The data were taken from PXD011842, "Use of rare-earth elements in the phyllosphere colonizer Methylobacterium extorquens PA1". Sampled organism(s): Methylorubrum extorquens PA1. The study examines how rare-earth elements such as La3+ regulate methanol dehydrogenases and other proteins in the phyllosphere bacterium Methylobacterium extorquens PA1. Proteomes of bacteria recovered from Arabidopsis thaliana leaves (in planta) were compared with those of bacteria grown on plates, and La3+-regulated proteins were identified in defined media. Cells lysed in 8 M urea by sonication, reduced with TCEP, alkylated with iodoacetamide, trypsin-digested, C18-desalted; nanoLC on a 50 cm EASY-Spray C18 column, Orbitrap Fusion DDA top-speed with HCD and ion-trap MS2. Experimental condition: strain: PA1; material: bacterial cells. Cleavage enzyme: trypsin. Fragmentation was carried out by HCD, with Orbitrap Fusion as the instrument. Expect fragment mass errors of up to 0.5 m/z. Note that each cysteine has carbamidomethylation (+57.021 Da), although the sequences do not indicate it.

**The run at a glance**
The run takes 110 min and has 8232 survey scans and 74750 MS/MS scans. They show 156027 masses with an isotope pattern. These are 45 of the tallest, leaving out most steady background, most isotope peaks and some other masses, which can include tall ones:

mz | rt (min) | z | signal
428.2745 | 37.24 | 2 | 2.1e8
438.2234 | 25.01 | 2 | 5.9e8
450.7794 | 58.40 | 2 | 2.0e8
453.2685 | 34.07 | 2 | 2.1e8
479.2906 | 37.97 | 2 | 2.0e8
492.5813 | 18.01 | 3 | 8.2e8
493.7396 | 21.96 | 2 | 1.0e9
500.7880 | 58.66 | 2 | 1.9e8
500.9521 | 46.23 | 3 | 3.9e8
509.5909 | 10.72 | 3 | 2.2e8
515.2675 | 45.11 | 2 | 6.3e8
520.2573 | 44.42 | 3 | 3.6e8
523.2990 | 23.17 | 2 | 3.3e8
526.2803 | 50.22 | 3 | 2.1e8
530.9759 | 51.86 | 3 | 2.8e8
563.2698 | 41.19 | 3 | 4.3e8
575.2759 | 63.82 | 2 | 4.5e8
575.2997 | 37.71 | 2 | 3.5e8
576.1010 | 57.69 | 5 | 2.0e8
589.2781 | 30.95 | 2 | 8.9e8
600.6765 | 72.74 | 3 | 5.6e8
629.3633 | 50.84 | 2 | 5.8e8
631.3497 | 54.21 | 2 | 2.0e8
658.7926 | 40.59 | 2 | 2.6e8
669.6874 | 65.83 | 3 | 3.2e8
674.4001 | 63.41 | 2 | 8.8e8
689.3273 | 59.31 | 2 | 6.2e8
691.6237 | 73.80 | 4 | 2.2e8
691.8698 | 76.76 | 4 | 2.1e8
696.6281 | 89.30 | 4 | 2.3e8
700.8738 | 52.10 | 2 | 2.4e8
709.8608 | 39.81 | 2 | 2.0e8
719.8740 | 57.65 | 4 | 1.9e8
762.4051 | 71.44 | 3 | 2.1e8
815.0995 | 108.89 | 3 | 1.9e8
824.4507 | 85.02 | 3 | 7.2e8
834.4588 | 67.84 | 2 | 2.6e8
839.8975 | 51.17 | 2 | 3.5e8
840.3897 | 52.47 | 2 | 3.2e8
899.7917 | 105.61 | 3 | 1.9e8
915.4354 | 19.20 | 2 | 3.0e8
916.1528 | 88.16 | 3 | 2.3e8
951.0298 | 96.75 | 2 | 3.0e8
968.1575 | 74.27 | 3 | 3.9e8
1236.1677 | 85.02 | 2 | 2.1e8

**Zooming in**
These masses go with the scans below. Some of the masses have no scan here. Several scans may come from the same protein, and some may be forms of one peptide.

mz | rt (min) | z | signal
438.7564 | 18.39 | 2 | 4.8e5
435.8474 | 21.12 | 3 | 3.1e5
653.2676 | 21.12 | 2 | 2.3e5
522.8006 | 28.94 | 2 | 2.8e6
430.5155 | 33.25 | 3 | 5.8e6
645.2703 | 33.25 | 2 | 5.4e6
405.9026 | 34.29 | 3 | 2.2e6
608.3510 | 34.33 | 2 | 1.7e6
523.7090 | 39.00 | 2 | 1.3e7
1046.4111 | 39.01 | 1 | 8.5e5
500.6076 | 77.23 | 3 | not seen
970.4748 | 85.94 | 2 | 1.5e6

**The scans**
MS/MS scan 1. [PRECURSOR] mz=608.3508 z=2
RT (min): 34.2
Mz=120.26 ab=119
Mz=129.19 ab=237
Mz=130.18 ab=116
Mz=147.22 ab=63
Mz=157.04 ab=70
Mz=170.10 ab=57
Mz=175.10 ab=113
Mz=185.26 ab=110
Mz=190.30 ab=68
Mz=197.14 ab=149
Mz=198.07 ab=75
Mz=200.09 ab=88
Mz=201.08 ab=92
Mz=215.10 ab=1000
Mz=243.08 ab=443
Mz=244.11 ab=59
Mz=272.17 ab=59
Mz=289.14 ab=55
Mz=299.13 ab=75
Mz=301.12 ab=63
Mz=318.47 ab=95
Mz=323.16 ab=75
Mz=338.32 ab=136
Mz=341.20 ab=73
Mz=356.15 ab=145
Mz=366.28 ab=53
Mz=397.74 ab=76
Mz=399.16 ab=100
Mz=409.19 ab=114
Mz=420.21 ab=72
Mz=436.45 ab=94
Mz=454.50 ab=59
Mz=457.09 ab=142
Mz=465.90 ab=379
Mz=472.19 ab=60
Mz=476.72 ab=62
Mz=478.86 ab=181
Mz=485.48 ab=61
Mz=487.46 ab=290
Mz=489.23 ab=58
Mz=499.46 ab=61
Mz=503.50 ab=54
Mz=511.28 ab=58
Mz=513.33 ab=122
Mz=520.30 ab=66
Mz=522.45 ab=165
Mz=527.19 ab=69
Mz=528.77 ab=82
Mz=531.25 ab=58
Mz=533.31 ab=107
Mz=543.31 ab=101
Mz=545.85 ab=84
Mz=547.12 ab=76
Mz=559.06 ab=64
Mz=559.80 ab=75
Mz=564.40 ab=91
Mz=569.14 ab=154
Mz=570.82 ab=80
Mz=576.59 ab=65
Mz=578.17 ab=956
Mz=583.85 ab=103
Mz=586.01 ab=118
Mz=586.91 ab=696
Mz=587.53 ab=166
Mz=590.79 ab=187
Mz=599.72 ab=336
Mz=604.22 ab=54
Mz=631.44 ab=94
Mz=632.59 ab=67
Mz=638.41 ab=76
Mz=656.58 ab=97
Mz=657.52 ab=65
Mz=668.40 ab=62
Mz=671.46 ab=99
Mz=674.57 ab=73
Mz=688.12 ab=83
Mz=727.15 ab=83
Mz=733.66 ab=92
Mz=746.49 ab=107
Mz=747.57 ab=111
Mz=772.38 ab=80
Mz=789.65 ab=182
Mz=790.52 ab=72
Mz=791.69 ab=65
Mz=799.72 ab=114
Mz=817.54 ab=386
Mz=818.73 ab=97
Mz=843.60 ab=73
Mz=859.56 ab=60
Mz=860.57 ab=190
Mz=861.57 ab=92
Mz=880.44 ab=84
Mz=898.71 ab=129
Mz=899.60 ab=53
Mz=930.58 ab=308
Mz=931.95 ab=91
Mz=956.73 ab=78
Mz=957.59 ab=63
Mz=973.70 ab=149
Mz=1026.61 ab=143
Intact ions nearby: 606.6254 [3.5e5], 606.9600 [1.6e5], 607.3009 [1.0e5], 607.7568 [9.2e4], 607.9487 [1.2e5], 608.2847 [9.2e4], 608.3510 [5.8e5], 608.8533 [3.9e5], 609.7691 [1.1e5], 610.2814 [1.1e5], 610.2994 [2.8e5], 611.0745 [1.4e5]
Top candidate: no confident match

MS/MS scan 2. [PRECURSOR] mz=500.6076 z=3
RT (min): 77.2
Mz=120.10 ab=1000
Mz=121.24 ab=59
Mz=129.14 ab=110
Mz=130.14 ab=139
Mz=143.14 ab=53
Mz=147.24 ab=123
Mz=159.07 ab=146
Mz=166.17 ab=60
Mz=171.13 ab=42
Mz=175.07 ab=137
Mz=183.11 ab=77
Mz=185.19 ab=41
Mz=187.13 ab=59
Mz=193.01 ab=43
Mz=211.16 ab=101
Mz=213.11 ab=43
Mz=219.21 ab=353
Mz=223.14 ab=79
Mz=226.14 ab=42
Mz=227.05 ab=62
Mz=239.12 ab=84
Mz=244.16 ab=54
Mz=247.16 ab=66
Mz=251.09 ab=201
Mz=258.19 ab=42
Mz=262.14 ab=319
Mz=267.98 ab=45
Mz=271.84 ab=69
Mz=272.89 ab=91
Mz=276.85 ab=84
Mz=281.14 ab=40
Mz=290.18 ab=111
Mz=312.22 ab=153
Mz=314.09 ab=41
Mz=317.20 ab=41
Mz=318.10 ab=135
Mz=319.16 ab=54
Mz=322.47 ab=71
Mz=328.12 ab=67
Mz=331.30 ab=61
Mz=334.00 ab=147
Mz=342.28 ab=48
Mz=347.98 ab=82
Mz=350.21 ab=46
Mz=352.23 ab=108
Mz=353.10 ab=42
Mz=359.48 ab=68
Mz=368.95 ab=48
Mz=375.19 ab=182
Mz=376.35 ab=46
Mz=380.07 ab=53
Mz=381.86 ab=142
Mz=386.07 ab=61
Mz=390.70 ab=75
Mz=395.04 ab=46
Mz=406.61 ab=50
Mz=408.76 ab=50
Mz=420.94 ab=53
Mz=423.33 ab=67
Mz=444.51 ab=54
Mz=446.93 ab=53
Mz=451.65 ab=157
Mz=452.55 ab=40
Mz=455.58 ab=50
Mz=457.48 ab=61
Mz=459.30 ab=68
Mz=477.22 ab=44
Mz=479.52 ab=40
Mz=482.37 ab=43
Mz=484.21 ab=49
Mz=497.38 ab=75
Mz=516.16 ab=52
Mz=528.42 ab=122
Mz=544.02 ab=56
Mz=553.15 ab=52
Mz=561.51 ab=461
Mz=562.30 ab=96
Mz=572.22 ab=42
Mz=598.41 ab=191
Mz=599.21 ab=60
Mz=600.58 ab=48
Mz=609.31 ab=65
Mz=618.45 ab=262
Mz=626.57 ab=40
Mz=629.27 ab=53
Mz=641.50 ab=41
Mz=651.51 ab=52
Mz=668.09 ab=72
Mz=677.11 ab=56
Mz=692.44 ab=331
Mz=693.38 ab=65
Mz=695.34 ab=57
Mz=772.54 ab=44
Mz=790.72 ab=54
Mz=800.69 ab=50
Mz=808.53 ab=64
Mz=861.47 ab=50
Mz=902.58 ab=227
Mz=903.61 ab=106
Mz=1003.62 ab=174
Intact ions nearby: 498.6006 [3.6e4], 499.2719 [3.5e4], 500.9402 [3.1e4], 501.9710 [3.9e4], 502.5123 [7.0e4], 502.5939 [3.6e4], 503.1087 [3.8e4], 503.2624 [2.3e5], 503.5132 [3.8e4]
Top candidate: FVLHTPLMWIDK
Confidence: 0.99
Protein: 7-cyano-7-deazaguanine synthase (queC, A9W222, Methylorubrum extorquens)
Identified fragments: y1+ 147.24, y2+ 262.14, y4+ 561.51, y5+ 692.44, y7+ 902.58, y8+ 1003.62, b2+ 247.16, b4+ 497.38, b5+ 598.41, b7+ 808.53, y1-H2O+ 129.14, y1-NH3+ 130.14, y10-H2O++ 618.45, b3-H2O+ 342.28, a2+ 219.21, y3+ or y9-H2O+++ 375.19, y7++ or y11+++ 451.65, F immonium 120.10, W immonium 159.07, y5+ 13C 693.38, y7+ 13C 903.61

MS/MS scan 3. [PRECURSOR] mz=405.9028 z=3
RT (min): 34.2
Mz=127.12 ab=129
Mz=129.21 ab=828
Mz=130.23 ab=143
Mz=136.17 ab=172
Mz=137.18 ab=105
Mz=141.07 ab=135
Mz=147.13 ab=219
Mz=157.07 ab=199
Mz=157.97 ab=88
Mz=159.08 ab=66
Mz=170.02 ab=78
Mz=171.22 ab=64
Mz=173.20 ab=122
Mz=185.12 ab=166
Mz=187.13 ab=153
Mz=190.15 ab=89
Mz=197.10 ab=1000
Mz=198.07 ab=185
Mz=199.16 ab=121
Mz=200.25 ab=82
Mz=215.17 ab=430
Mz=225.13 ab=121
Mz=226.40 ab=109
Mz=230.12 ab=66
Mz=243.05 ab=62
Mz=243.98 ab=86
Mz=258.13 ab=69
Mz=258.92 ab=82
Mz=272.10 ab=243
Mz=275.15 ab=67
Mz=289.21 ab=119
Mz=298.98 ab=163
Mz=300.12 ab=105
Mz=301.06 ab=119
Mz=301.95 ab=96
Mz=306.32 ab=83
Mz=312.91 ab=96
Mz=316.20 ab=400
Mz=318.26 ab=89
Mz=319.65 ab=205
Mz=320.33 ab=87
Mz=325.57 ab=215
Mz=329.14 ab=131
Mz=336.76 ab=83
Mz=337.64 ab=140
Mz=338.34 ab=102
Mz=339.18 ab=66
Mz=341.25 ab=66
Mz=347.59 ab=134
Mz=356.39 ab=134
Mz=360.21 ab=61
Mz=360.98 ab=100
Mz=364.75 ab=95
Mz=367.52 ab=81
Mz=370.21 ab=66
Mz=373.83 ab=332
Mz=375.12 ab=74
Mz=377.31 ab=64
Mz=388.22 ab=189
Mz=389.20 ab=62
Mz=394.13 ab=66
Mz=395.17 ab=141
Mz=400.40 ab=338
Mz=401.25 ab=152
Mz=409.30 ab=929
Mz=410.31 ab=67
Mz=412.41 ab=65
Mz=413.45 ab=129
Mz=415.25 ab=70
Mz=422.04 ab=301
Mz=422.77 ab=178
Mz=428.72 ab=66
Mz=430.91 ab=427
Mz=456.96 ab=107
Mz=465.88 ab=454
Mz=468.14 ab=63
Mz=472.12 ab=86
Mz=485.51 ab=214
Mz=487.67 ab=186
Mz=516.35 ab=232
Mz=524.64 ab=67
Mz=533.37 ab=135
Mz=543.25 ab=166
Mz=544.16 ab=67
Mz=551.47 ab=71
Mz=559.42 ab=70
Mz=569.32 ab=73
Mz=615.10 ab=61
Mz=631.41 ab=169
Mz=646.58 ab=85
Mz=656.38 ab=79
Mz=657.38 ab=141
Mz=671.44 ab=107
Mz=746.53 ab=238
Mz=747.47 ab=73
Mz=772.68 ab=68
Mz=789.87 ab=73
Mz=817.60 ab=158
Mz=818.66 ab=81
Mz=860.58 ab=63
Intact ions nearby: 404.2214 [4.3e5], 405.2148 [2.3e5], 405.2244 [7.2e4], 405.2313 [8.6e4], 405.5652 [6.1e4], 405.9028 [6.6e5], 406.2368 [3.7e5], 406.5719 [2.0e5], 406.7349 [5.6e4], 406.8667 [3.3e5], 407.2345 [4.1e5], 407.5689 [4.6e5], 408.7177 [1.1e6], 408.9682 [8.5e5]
Top candidate: unassigned

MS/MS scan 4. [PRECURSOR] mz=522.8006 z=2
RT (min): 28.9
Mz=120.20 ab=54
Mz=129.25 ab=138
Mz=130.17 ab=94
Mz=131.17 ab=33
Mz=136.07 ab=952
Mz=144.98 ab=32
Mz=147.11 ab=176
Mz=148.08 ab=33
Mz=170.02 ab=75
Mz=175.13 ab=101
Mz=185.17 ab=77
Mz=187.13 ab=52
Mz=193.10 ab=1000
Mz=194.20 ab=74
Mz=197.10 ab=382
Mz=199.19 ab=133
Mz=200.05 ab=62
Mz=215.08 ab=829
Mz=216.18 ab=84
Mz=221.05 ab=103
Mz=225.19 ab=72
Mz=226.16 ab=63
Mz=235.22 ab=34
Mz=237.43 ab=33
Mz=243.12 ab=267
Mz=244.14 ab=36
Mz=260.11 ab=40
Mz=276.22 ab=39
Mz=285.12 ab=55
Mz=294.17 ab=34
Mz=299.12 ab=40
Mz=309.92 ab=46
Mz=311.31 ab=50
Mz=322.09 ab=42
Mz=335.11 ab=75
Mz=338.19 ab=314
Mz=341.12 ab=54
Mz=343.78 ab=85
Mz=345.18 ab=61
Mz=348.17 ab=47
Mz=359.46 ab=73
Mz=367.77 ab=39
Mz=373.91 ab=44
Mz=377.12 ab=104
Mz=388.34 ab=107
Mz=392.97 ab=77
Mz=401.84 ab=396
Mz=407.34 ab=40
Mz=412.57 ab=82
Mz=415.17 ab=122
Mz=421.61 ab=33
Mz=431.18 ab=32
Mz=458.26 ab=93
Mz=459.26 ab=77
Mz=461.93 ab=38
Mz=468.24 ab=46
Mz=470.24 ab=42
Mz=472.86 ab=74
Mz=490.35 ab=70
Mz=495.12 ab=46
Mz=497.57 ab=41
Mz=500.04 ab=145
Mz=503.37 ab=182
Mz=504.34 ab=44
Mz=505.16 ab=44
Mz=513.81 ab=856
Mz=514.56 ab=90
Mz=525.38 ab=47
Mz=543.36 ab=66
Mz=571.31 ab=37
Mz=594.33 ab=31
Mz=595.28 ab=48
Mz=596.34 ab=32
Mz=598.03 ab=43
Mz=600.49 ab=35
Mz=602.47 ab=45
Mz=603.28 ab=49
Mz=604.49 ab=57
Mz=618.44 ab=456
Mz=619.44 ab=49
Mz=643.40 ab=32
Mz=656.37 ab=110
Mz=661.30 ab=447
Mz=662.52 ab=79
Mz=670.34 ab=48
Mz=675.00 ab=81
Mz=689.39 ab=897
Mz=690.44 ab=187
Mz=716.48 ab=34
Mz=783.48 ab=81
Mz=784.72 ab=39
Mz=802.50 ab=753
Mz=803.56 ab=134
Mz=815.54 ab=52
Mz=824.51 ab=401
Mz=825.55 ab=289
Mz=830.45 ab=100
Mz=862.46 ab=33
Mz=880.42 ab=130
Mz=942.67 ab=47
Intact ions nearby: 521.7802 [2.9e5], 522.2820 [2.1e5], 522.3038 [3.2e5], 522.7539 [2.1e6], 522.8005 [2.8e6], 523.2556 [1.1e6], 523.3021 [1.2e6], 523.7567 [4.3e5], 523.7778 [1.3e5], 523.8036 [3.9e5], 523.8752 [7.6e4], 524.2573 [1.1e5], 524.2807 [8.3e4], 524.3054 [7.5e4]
Top candidate: EILADDKLK
Confidence: 0.99
Protein: DM2 domain-containing protein (BK022_22630, A0A1S1P1F2, Methylorubrum extorquens)
Identified fragments: y1+ 147.11, y3+ 388.34, y4+ 503.37, y5+ 618.44, y6+ 689.39, y7+ 802.50, y7++ 401.84, y8++ 458.26, b2+ 243.12, b2-H2O+ 225.19, b3-H2O+ 338.19, b8-H2O+ 880.42, a2+ 215.08, parent-H2O++ 513.81, y4+ 13C 504.34, y5+ 13C 619.44, y6+ 13C 690.44, y7+ 13C 803.56

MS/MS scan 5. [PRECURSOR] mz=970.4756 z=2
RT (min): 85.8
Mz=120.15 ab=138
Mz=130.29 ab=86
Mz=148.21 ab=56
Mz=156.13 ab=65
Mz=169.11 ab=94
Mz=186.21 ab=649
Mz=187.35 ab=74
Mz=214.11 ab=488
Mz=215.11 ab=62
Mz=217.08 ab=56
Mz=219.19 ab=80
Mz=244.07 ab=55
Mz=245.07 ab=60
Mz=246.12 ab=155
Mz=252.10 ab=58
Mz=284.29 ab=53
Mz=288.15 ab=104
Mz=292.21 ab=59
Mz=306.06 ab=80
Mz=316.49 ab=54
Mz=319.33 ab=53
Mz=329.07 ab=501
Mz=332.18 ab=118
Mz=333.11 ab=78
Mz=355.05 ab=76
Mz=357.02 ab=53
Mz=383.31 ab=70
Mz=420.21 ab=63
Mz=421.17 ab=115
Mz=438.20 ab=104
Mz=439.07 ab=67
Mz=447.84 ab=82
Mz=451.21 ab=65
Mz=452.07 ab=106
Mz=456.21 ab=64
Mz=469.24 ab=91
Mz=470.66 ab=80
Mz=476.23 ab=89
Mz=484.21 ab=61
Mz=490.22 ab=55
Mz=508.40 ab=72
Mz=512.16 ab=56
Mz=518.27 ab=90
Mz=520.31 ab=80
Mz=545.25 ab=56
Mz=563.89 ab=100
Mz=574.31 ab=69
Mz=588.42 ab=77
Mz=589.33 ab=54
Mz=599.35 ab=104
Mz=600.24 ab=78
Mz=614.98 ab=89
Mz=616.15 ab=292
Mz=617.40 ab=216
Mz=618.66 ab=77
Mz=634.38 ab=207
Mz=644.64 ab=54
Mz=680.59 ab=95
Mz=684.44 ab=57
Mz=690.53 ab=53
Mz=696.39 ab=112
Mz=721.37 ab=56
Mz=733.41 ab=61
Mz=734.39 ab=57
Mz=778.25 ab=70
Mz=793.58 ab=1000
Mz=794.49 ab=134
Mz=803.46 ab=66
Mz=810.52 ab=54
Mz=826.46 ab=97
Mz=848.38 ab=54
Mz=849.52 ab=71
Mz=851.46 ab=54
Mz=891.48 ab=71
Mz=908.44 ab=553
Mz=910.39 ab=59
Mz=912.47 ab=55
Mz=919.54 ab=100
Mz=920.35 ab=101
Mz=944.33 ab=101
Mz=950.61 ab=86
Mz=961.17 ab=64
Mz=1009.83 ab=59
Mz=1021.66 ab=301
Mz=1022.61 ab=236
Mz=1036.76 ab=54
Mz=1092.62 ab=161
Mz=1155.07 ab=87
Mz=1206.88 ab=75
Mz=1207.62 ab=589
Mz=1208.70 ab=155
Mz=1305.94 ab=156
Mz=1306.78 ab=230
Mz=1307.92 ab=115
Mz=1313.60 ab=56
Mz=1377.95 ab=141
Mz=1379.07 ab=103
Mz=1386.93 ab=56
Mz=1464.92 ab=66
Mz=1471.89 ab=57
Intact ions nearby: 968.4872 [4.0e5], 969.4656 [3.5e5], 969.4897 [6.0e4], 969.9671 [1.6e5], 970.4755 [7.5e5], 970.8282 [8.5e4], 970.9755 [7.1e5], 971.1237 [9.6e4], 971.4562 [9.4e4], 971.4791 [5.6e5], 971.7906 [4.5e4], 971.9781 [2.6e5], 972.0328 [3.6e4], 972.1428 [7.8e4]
Top candidate: NVDFSAVDAIDPTSYVAR
Confidence: 0.99
Protein: Uncharacterized protein (KEC54_15225, A0A1P8QTL5, Methylorubrum extorquens)
Identified fragments: y2+ 246.12, y4+ 508.40, y6+ 696.39, y7+ 793.58, y8+ 908.44, y9+ 1021.66, y10+ 1092.62, y11+ 1207.62, y12+ 1306.78, y13+ 1377.95, y14+ 1464.92, b2+ 214.11, b3+ 329.07, b4+ 476.23, b6+ 634.38, b7+ 733.41, b8+ 848.38, b9+ 919.54, y4-H2O+ 490.22, y13-H2O++ 680.59, b5-H2O+ 545.25, b6-H2O+ 616.15, b6-NH3+ 617.40, a2+ 186.21, F immonium 120.15, y7+ 13C 794.49, y9+ 13C 1022.61, y11+ 13C 1208.70, y12+ 13C 1307.92, y13+ 13C 1379.07

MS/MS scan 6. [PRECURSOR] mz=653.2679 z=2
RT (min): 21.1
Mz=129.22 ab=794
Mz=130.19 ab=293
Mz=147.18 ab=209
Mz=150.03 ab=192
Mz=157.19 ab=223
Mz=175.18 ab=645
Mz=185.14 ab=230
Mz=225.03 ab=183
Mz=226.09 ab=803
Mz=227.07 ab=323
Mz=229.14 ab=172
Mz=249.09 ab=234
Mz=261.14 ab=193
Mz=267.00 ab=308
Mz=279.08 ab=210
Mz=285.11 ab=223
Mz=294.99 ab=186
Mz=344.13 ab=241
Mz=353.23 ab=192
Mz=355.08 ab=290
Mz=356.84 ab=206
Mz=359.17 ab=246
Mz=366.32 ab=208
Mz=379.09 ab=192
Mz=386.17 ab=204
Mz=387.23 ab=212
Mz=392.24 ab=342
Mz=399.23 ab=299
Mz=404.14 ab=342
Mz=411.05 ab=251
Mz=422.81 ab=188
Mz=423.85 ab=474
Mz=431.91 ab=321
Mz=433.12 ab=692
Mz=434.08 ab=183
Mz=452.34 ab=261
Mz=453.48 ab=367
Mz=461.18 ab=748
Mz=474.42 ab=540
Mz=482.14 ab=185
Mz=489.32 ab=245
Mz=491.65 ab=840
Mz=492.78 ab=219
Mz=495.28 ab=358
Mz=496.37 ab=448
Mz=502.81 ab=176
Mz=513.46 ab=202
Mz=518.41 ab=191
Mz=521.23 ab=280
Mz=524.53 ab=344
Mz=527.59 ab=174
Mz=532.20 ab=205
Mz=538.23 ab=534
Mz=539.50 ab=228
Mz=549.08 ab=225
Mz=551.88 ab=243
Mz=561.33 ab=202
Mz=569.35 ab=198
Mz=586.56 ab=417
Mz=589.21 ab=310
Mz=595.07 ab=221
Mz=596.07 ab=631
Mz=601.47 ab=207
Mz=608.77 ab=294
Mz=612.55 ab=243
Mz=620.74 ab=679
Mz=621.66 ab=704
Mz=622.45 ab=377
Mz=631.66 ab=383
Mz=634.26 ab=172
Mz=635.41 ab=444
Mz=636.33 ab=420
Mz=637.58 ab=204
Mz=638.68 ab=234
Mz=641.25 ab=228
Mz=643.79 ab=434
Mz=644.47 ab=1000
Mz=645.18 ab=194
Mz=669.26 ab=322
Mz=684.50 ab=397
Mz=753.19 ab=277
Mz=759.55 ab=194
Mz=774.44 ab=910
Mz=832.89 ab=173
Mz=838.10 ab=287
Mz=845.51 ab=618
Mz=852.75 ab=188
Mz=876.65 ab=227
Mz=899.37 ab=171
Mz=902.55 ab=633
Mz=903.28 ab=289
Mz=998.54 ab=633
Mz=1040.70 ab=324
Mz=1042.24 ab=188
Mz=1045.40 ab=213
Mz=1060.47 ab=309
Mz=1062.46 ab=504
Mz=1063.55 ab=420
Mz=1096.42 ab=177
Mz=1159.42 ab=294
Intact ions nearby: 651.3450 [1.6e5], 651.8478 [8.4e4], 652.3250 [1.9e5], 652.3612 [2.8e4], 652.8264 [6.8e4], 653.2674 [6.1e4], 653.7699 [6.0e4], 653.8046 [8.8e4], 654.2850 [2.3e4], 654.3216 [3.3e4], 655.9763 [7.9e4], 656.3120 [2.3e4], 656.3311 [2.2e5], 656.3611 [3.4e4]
Top candidate: DKCSM(+15.99)FEMNK
Confidence: 0.85
Also possible: DKCSMFEM(+15.99)NK (0.10)
Too few site-determining ions to place the modification firmly.
Protein: DM2 domain-containing protein (BK022_22630, A0A1S1P1F2, Methylorubrum extorquens)
Identified fragments (first sequence): y1+ 147.18, y2+ 261.14, y3+ 392.24, y4+ 521.23, y7+ 902.55, y8+ 1062.46, y9++ 596.07, b3+ 404.14, b8+ 1045.40, b9+ 1159.42, y1-H2O+ 129.22, b3-H2O+ 386.17, b3-NH3+ 387.23, parent-H2O++ 644.47, y8+ 13C 1063.55

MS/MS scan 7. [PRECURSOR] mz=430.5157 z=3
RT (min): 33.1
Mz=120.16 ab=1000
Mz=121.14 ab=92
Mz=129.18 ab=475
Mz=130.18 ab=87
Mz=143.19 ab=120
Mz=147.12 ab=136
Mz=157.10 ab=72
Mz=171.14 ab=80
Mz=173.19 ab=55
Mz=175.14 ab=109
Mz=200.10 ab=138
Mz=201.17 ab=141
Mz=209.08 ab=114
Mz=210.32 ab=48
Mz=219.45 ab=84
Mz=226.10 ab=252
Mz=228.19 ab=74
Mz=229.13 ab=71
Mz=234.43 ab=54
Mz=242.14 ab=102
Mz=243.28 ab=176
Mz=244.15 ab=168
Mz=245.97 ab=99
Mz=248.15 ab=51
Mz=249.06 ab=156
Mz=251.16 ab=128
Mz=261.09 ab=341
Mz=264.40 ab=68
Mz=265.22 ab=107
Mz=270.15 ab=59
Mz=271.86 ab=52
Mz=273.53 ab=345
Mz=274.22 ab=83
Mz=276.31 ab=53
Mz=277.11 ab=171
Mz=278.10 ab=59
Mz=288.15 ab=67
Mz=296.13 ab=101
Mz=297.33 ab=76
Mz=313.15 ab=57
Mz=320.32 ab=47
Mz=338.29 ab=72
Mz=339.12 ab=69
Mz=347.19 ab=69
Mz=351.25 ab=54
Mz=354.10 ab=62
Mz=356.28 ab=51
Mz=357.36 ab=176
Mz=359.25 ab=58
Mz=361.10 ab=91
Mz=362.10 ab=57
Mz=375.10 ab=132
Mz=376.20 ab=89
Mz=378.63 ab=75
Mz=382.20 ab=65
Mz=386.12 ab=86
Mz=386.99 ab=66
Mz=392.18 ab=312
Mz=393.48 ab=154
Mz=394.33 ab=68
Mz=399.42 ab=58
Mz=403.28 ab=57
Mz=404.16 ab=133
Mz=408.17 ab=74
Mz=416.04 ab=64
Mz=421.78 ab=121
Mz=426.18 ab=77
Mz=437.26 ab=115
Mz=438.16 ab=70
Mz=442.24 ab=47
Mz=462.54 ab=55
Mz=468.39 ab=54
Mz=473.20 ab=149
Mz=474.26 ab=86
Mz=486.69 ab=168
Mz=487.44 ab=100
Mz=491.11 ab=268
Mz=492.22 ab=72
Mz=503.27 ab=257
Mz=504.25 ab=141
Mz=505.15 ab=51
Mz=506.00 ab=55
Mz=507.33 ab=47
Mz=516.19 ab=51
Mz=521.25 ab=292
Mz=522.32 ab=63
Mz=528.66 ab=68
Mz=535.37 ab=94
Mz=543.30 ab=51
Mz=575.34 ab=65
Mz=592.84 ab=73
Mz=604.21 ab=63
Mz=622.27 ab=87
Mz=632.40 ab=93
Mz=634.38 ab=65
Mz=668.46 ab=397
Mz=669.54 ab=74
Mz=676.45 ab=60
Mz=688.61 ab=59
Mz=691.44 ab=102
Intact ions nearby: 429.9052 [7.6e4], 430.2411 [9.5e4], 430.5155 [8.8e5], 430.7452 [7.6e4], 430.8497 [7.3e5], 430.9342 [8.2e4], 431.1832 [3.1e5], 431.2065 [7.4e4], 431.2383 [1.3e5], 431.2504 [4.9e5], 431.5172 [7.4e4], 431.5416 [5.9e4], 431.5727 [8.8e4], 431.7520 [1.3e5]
Compared with scan 6, this peptide measures about 16.00 Da lighter. Shared peaks include scan 6's b3+, y1+, y2+, y3+ and y4+.
Top candidate: DKCSMFEMNK
Confidence: 0.99
Protein: DM2 domain-containing protein (BK022_22630, A0A1S1P1F2, Methylorubrum extorquens)
Identified fragments: y1+ 147.12, y2+ 261.09, y3+ 392.18, y4+ 521.25, y5+ 668.46, b3+ 404.16, b4+ 491.11, b5+ 622.27, y1-H2O+ 129.18, y4-H2O+ 503.27, b2-H2O+ 226.10, b3-H2O+ 386.12, b4-H2O+ 473.20, F immonium 120.16, b4+ 13C 492.22, y4+ 13C 522.32, y5+ 13C 669.54

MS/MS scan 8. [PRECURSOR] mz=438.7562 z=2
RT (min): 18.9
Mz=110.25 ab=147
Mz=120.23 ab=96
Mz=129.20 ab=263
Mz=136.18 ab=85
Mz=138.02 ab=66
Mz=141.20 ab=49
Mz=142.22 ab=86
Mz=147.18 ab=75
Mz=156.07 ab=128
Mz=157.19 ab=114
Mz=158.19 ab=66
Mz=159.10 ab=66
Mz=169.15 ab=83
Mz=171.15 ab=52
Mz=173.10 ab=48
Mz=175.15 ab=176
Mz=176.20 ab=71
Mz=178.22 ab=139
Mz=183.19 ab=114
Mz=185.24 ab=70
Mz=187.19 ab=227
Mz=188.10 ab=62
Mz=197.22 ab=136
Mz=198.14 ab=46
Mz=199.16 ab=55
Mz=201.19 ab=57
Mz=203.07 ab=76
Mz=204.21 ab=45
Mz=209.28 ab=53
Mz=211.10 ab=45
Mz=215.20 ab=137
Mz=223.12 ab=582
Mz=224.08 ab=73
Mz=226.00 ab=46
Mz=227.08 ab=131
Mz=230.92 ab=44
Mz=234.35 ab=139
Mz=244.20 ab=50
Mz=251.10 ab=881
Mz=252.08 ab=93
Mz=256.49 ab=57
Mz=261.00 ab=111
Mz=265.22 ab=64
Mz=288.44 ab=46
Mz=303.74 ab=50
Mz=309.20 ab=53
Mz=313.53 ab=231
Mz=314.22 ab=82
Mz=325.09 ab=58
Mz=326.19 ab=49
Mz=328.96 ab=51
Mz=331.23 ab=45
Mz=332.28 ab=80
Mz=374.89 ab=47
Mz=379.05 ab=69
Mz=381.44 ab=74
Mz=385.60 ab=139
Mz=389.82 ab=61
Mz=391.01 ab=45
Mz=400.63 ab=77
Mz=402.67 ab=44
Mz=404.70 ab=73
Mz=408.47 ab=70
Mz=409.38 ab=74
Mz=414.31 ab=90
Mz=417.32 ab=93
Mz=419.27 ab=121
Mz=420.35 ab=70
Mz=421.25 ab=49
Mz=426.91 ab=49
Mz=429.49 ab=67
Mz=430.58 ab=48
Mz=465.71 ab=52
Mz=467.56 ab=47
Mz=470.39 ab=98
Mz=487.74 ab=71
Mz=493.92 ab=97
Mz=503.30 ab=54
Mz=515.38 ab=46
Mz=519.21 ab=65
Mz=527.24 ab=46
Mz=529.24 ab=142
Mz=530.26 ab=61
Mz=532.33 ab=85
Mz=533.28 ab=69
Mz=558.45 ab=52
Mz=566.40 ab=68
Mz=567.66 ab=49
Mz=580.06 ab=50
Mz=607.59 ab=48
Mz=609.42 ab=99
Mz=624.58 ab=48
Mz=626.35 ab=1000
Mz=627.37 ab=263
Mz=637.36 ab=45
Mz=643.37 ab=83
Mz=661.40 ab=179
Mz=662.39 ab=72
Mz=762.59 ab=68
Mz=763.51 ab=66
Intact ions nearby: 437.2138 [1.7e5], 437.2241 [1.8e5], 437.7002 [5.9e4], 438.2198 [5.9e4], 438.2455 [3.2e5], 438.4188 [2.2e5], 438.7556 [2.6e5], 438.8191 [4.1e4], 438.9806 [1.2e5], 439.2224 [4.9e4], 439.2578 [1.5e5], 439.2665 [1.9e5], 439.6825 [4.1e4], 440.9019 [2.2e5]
Top candidate: no confident match

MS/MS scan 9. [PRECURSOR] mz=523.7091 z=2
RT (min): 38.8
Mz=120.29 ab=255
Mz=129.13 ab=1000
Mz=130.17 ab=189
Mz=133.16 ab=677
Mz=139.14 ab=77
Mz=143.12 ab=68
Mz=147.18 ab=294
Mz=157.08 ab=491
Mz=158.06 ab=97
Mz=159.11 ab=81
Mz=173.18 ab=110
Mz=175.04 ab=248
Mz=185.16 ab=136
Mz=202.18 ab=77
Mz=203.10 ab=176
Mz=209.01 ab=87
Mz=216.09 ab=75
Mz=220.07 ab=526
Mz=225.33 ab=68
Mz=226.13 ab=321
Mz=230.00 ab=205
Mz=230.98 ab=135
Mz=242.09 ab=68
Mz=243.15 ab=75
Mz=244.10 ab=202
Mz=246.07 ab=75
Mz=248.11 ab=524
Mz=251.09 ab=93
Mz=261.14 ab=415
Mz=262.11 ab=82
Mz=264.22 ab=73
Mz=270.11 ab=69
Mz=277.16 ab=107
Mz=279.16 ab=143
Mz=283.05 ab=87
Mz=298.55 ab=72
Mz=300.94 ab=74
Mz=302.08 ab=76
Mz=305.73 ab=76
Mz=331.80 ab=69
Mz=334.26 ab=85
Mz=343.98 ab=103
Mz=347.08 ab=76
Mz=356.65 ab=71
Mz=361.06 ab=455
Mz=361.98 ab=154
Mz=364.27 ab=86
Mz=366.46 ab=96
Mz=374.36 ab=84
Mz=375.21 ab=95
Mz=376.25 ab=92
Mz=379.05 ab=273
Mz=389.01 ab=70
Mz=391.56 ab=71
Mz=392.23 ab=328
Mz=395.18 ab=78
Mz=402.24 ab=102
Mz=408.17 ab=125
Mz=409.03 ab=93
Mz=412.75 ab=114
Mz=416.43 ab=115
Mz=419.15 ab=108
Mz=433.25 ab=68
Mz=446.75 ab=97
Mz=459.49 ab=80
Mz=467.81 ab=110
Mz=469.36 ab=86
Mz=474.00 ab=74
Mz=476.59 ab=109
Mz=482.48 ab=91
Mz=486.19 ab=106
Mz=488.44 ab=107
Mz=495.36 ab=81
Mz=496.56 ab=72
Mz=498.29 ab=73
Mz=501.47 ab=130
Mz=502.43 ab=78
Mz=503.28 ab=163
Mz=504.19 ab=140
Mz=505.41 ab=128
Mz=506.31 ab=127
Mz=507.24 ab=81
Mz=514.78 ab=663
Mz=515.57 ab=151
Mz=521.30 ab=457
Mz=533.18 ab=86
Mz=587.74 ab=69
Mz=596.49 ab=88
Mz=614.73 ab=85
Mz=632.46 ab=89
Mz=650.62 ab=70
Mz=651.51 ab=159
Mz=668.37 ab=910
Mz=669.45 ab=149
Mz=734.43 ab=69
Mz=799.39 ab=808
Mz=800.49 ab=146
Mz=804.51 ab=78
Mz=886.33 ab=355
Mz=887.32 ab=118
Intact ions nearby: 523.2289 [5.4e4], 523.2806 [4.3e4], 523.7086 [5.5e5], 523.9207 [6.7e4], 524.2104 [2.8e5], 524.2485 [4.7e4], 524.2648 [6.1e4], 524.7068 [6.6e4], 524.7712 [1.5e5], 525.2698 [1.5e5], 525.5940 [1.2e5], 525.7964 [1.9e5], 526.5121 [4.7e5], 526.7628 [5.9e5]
Against scan 7, this peptide measures about 243.12 Da lighter. The peaks in common include scan 7's y1+, y3+, y4+ and y5+. Shifted by that mass: that scan's b4+ to 248.11 (b2+ here), b5+ to 379.05 (b3+ here).
Top candidate: CSMFEMNK
Confidence: 0.99
Protein: DM2 domain-containing protein (BK022_22630, A0A1S1P1F2, Methylorubrum extorquens)
Identified fragments: y1+ 147.18, y3+ 392.23, y4+ 521.30, y5+ 668.37, y6+ 799.39, y7+ 886.33, b2+ 248.11, b3+ 379.05, y1-H2O+ 129.13, y2-H2O+ 243.15, y3-NH3+ 375.21, y4-H2O+ 503.28, b2-H2O+ 230.00, b3-H2O+ 361.06, a1+ 133.16, a2+ 220.07, a4+ 498.29, y2+ or y4++ 261.14, parent-H2O++ 514.78, b3-H2O+ 13C 361.98, y5+ 13C 669.45, y6+ 13C 800.49, y7+ 13C 887.32

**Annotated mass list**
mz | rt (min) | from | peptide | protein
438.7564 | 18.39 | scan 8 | unknown | -
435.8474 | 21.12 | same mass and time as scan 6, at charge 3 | DKCSM(+15.99)FEMNK (site uncertain) | DM2 domain-containing protein (A0A1S1P1F2)
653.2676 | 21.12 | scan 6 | DKCSM(+15.99)FEMNK (site uncertain) | DM2 domain-containing protein (A0A1S1P1F2)
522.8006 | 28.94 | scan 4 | EILADDKLK | DM2 domain-containing protein (A0A1S1P1F2)
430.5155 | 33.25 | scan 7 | DKCSMFEMNK | DM2 domain-containing protein (A0A1S1P1F2)
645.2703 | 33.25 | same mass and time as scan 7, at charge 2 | DKCSMFEMNK | DM2 domain-containing protein (A0A1S1P1F2)
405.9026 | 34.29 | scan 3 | unknown | -
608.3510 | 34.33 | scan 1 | unknown | -
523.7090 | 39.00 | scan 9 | CSMFEMNK | DM2 domain-containing protein (A0A1S1P1F2)
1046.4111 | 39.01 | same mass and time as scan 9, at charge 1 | CSMFEMNK | DM2 domain-containing protein (A0A1S1P1F2)
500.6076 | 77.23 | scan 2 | FVLHTPLMWIDK | queC
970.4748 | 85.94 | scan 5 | NVDFSAVDAIDPTSYVAR | Uncharacterized protein (A0A1P8QTL5)

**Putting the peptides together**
- Scans 4, 6, 7 and 9: 3 peptides of DM2 domain-containing protein (BK022_22630, A0A1S1P1F2, Methylorubrum extorquens). These scans cover residues 79-87 and 93-102 of its 110 residues.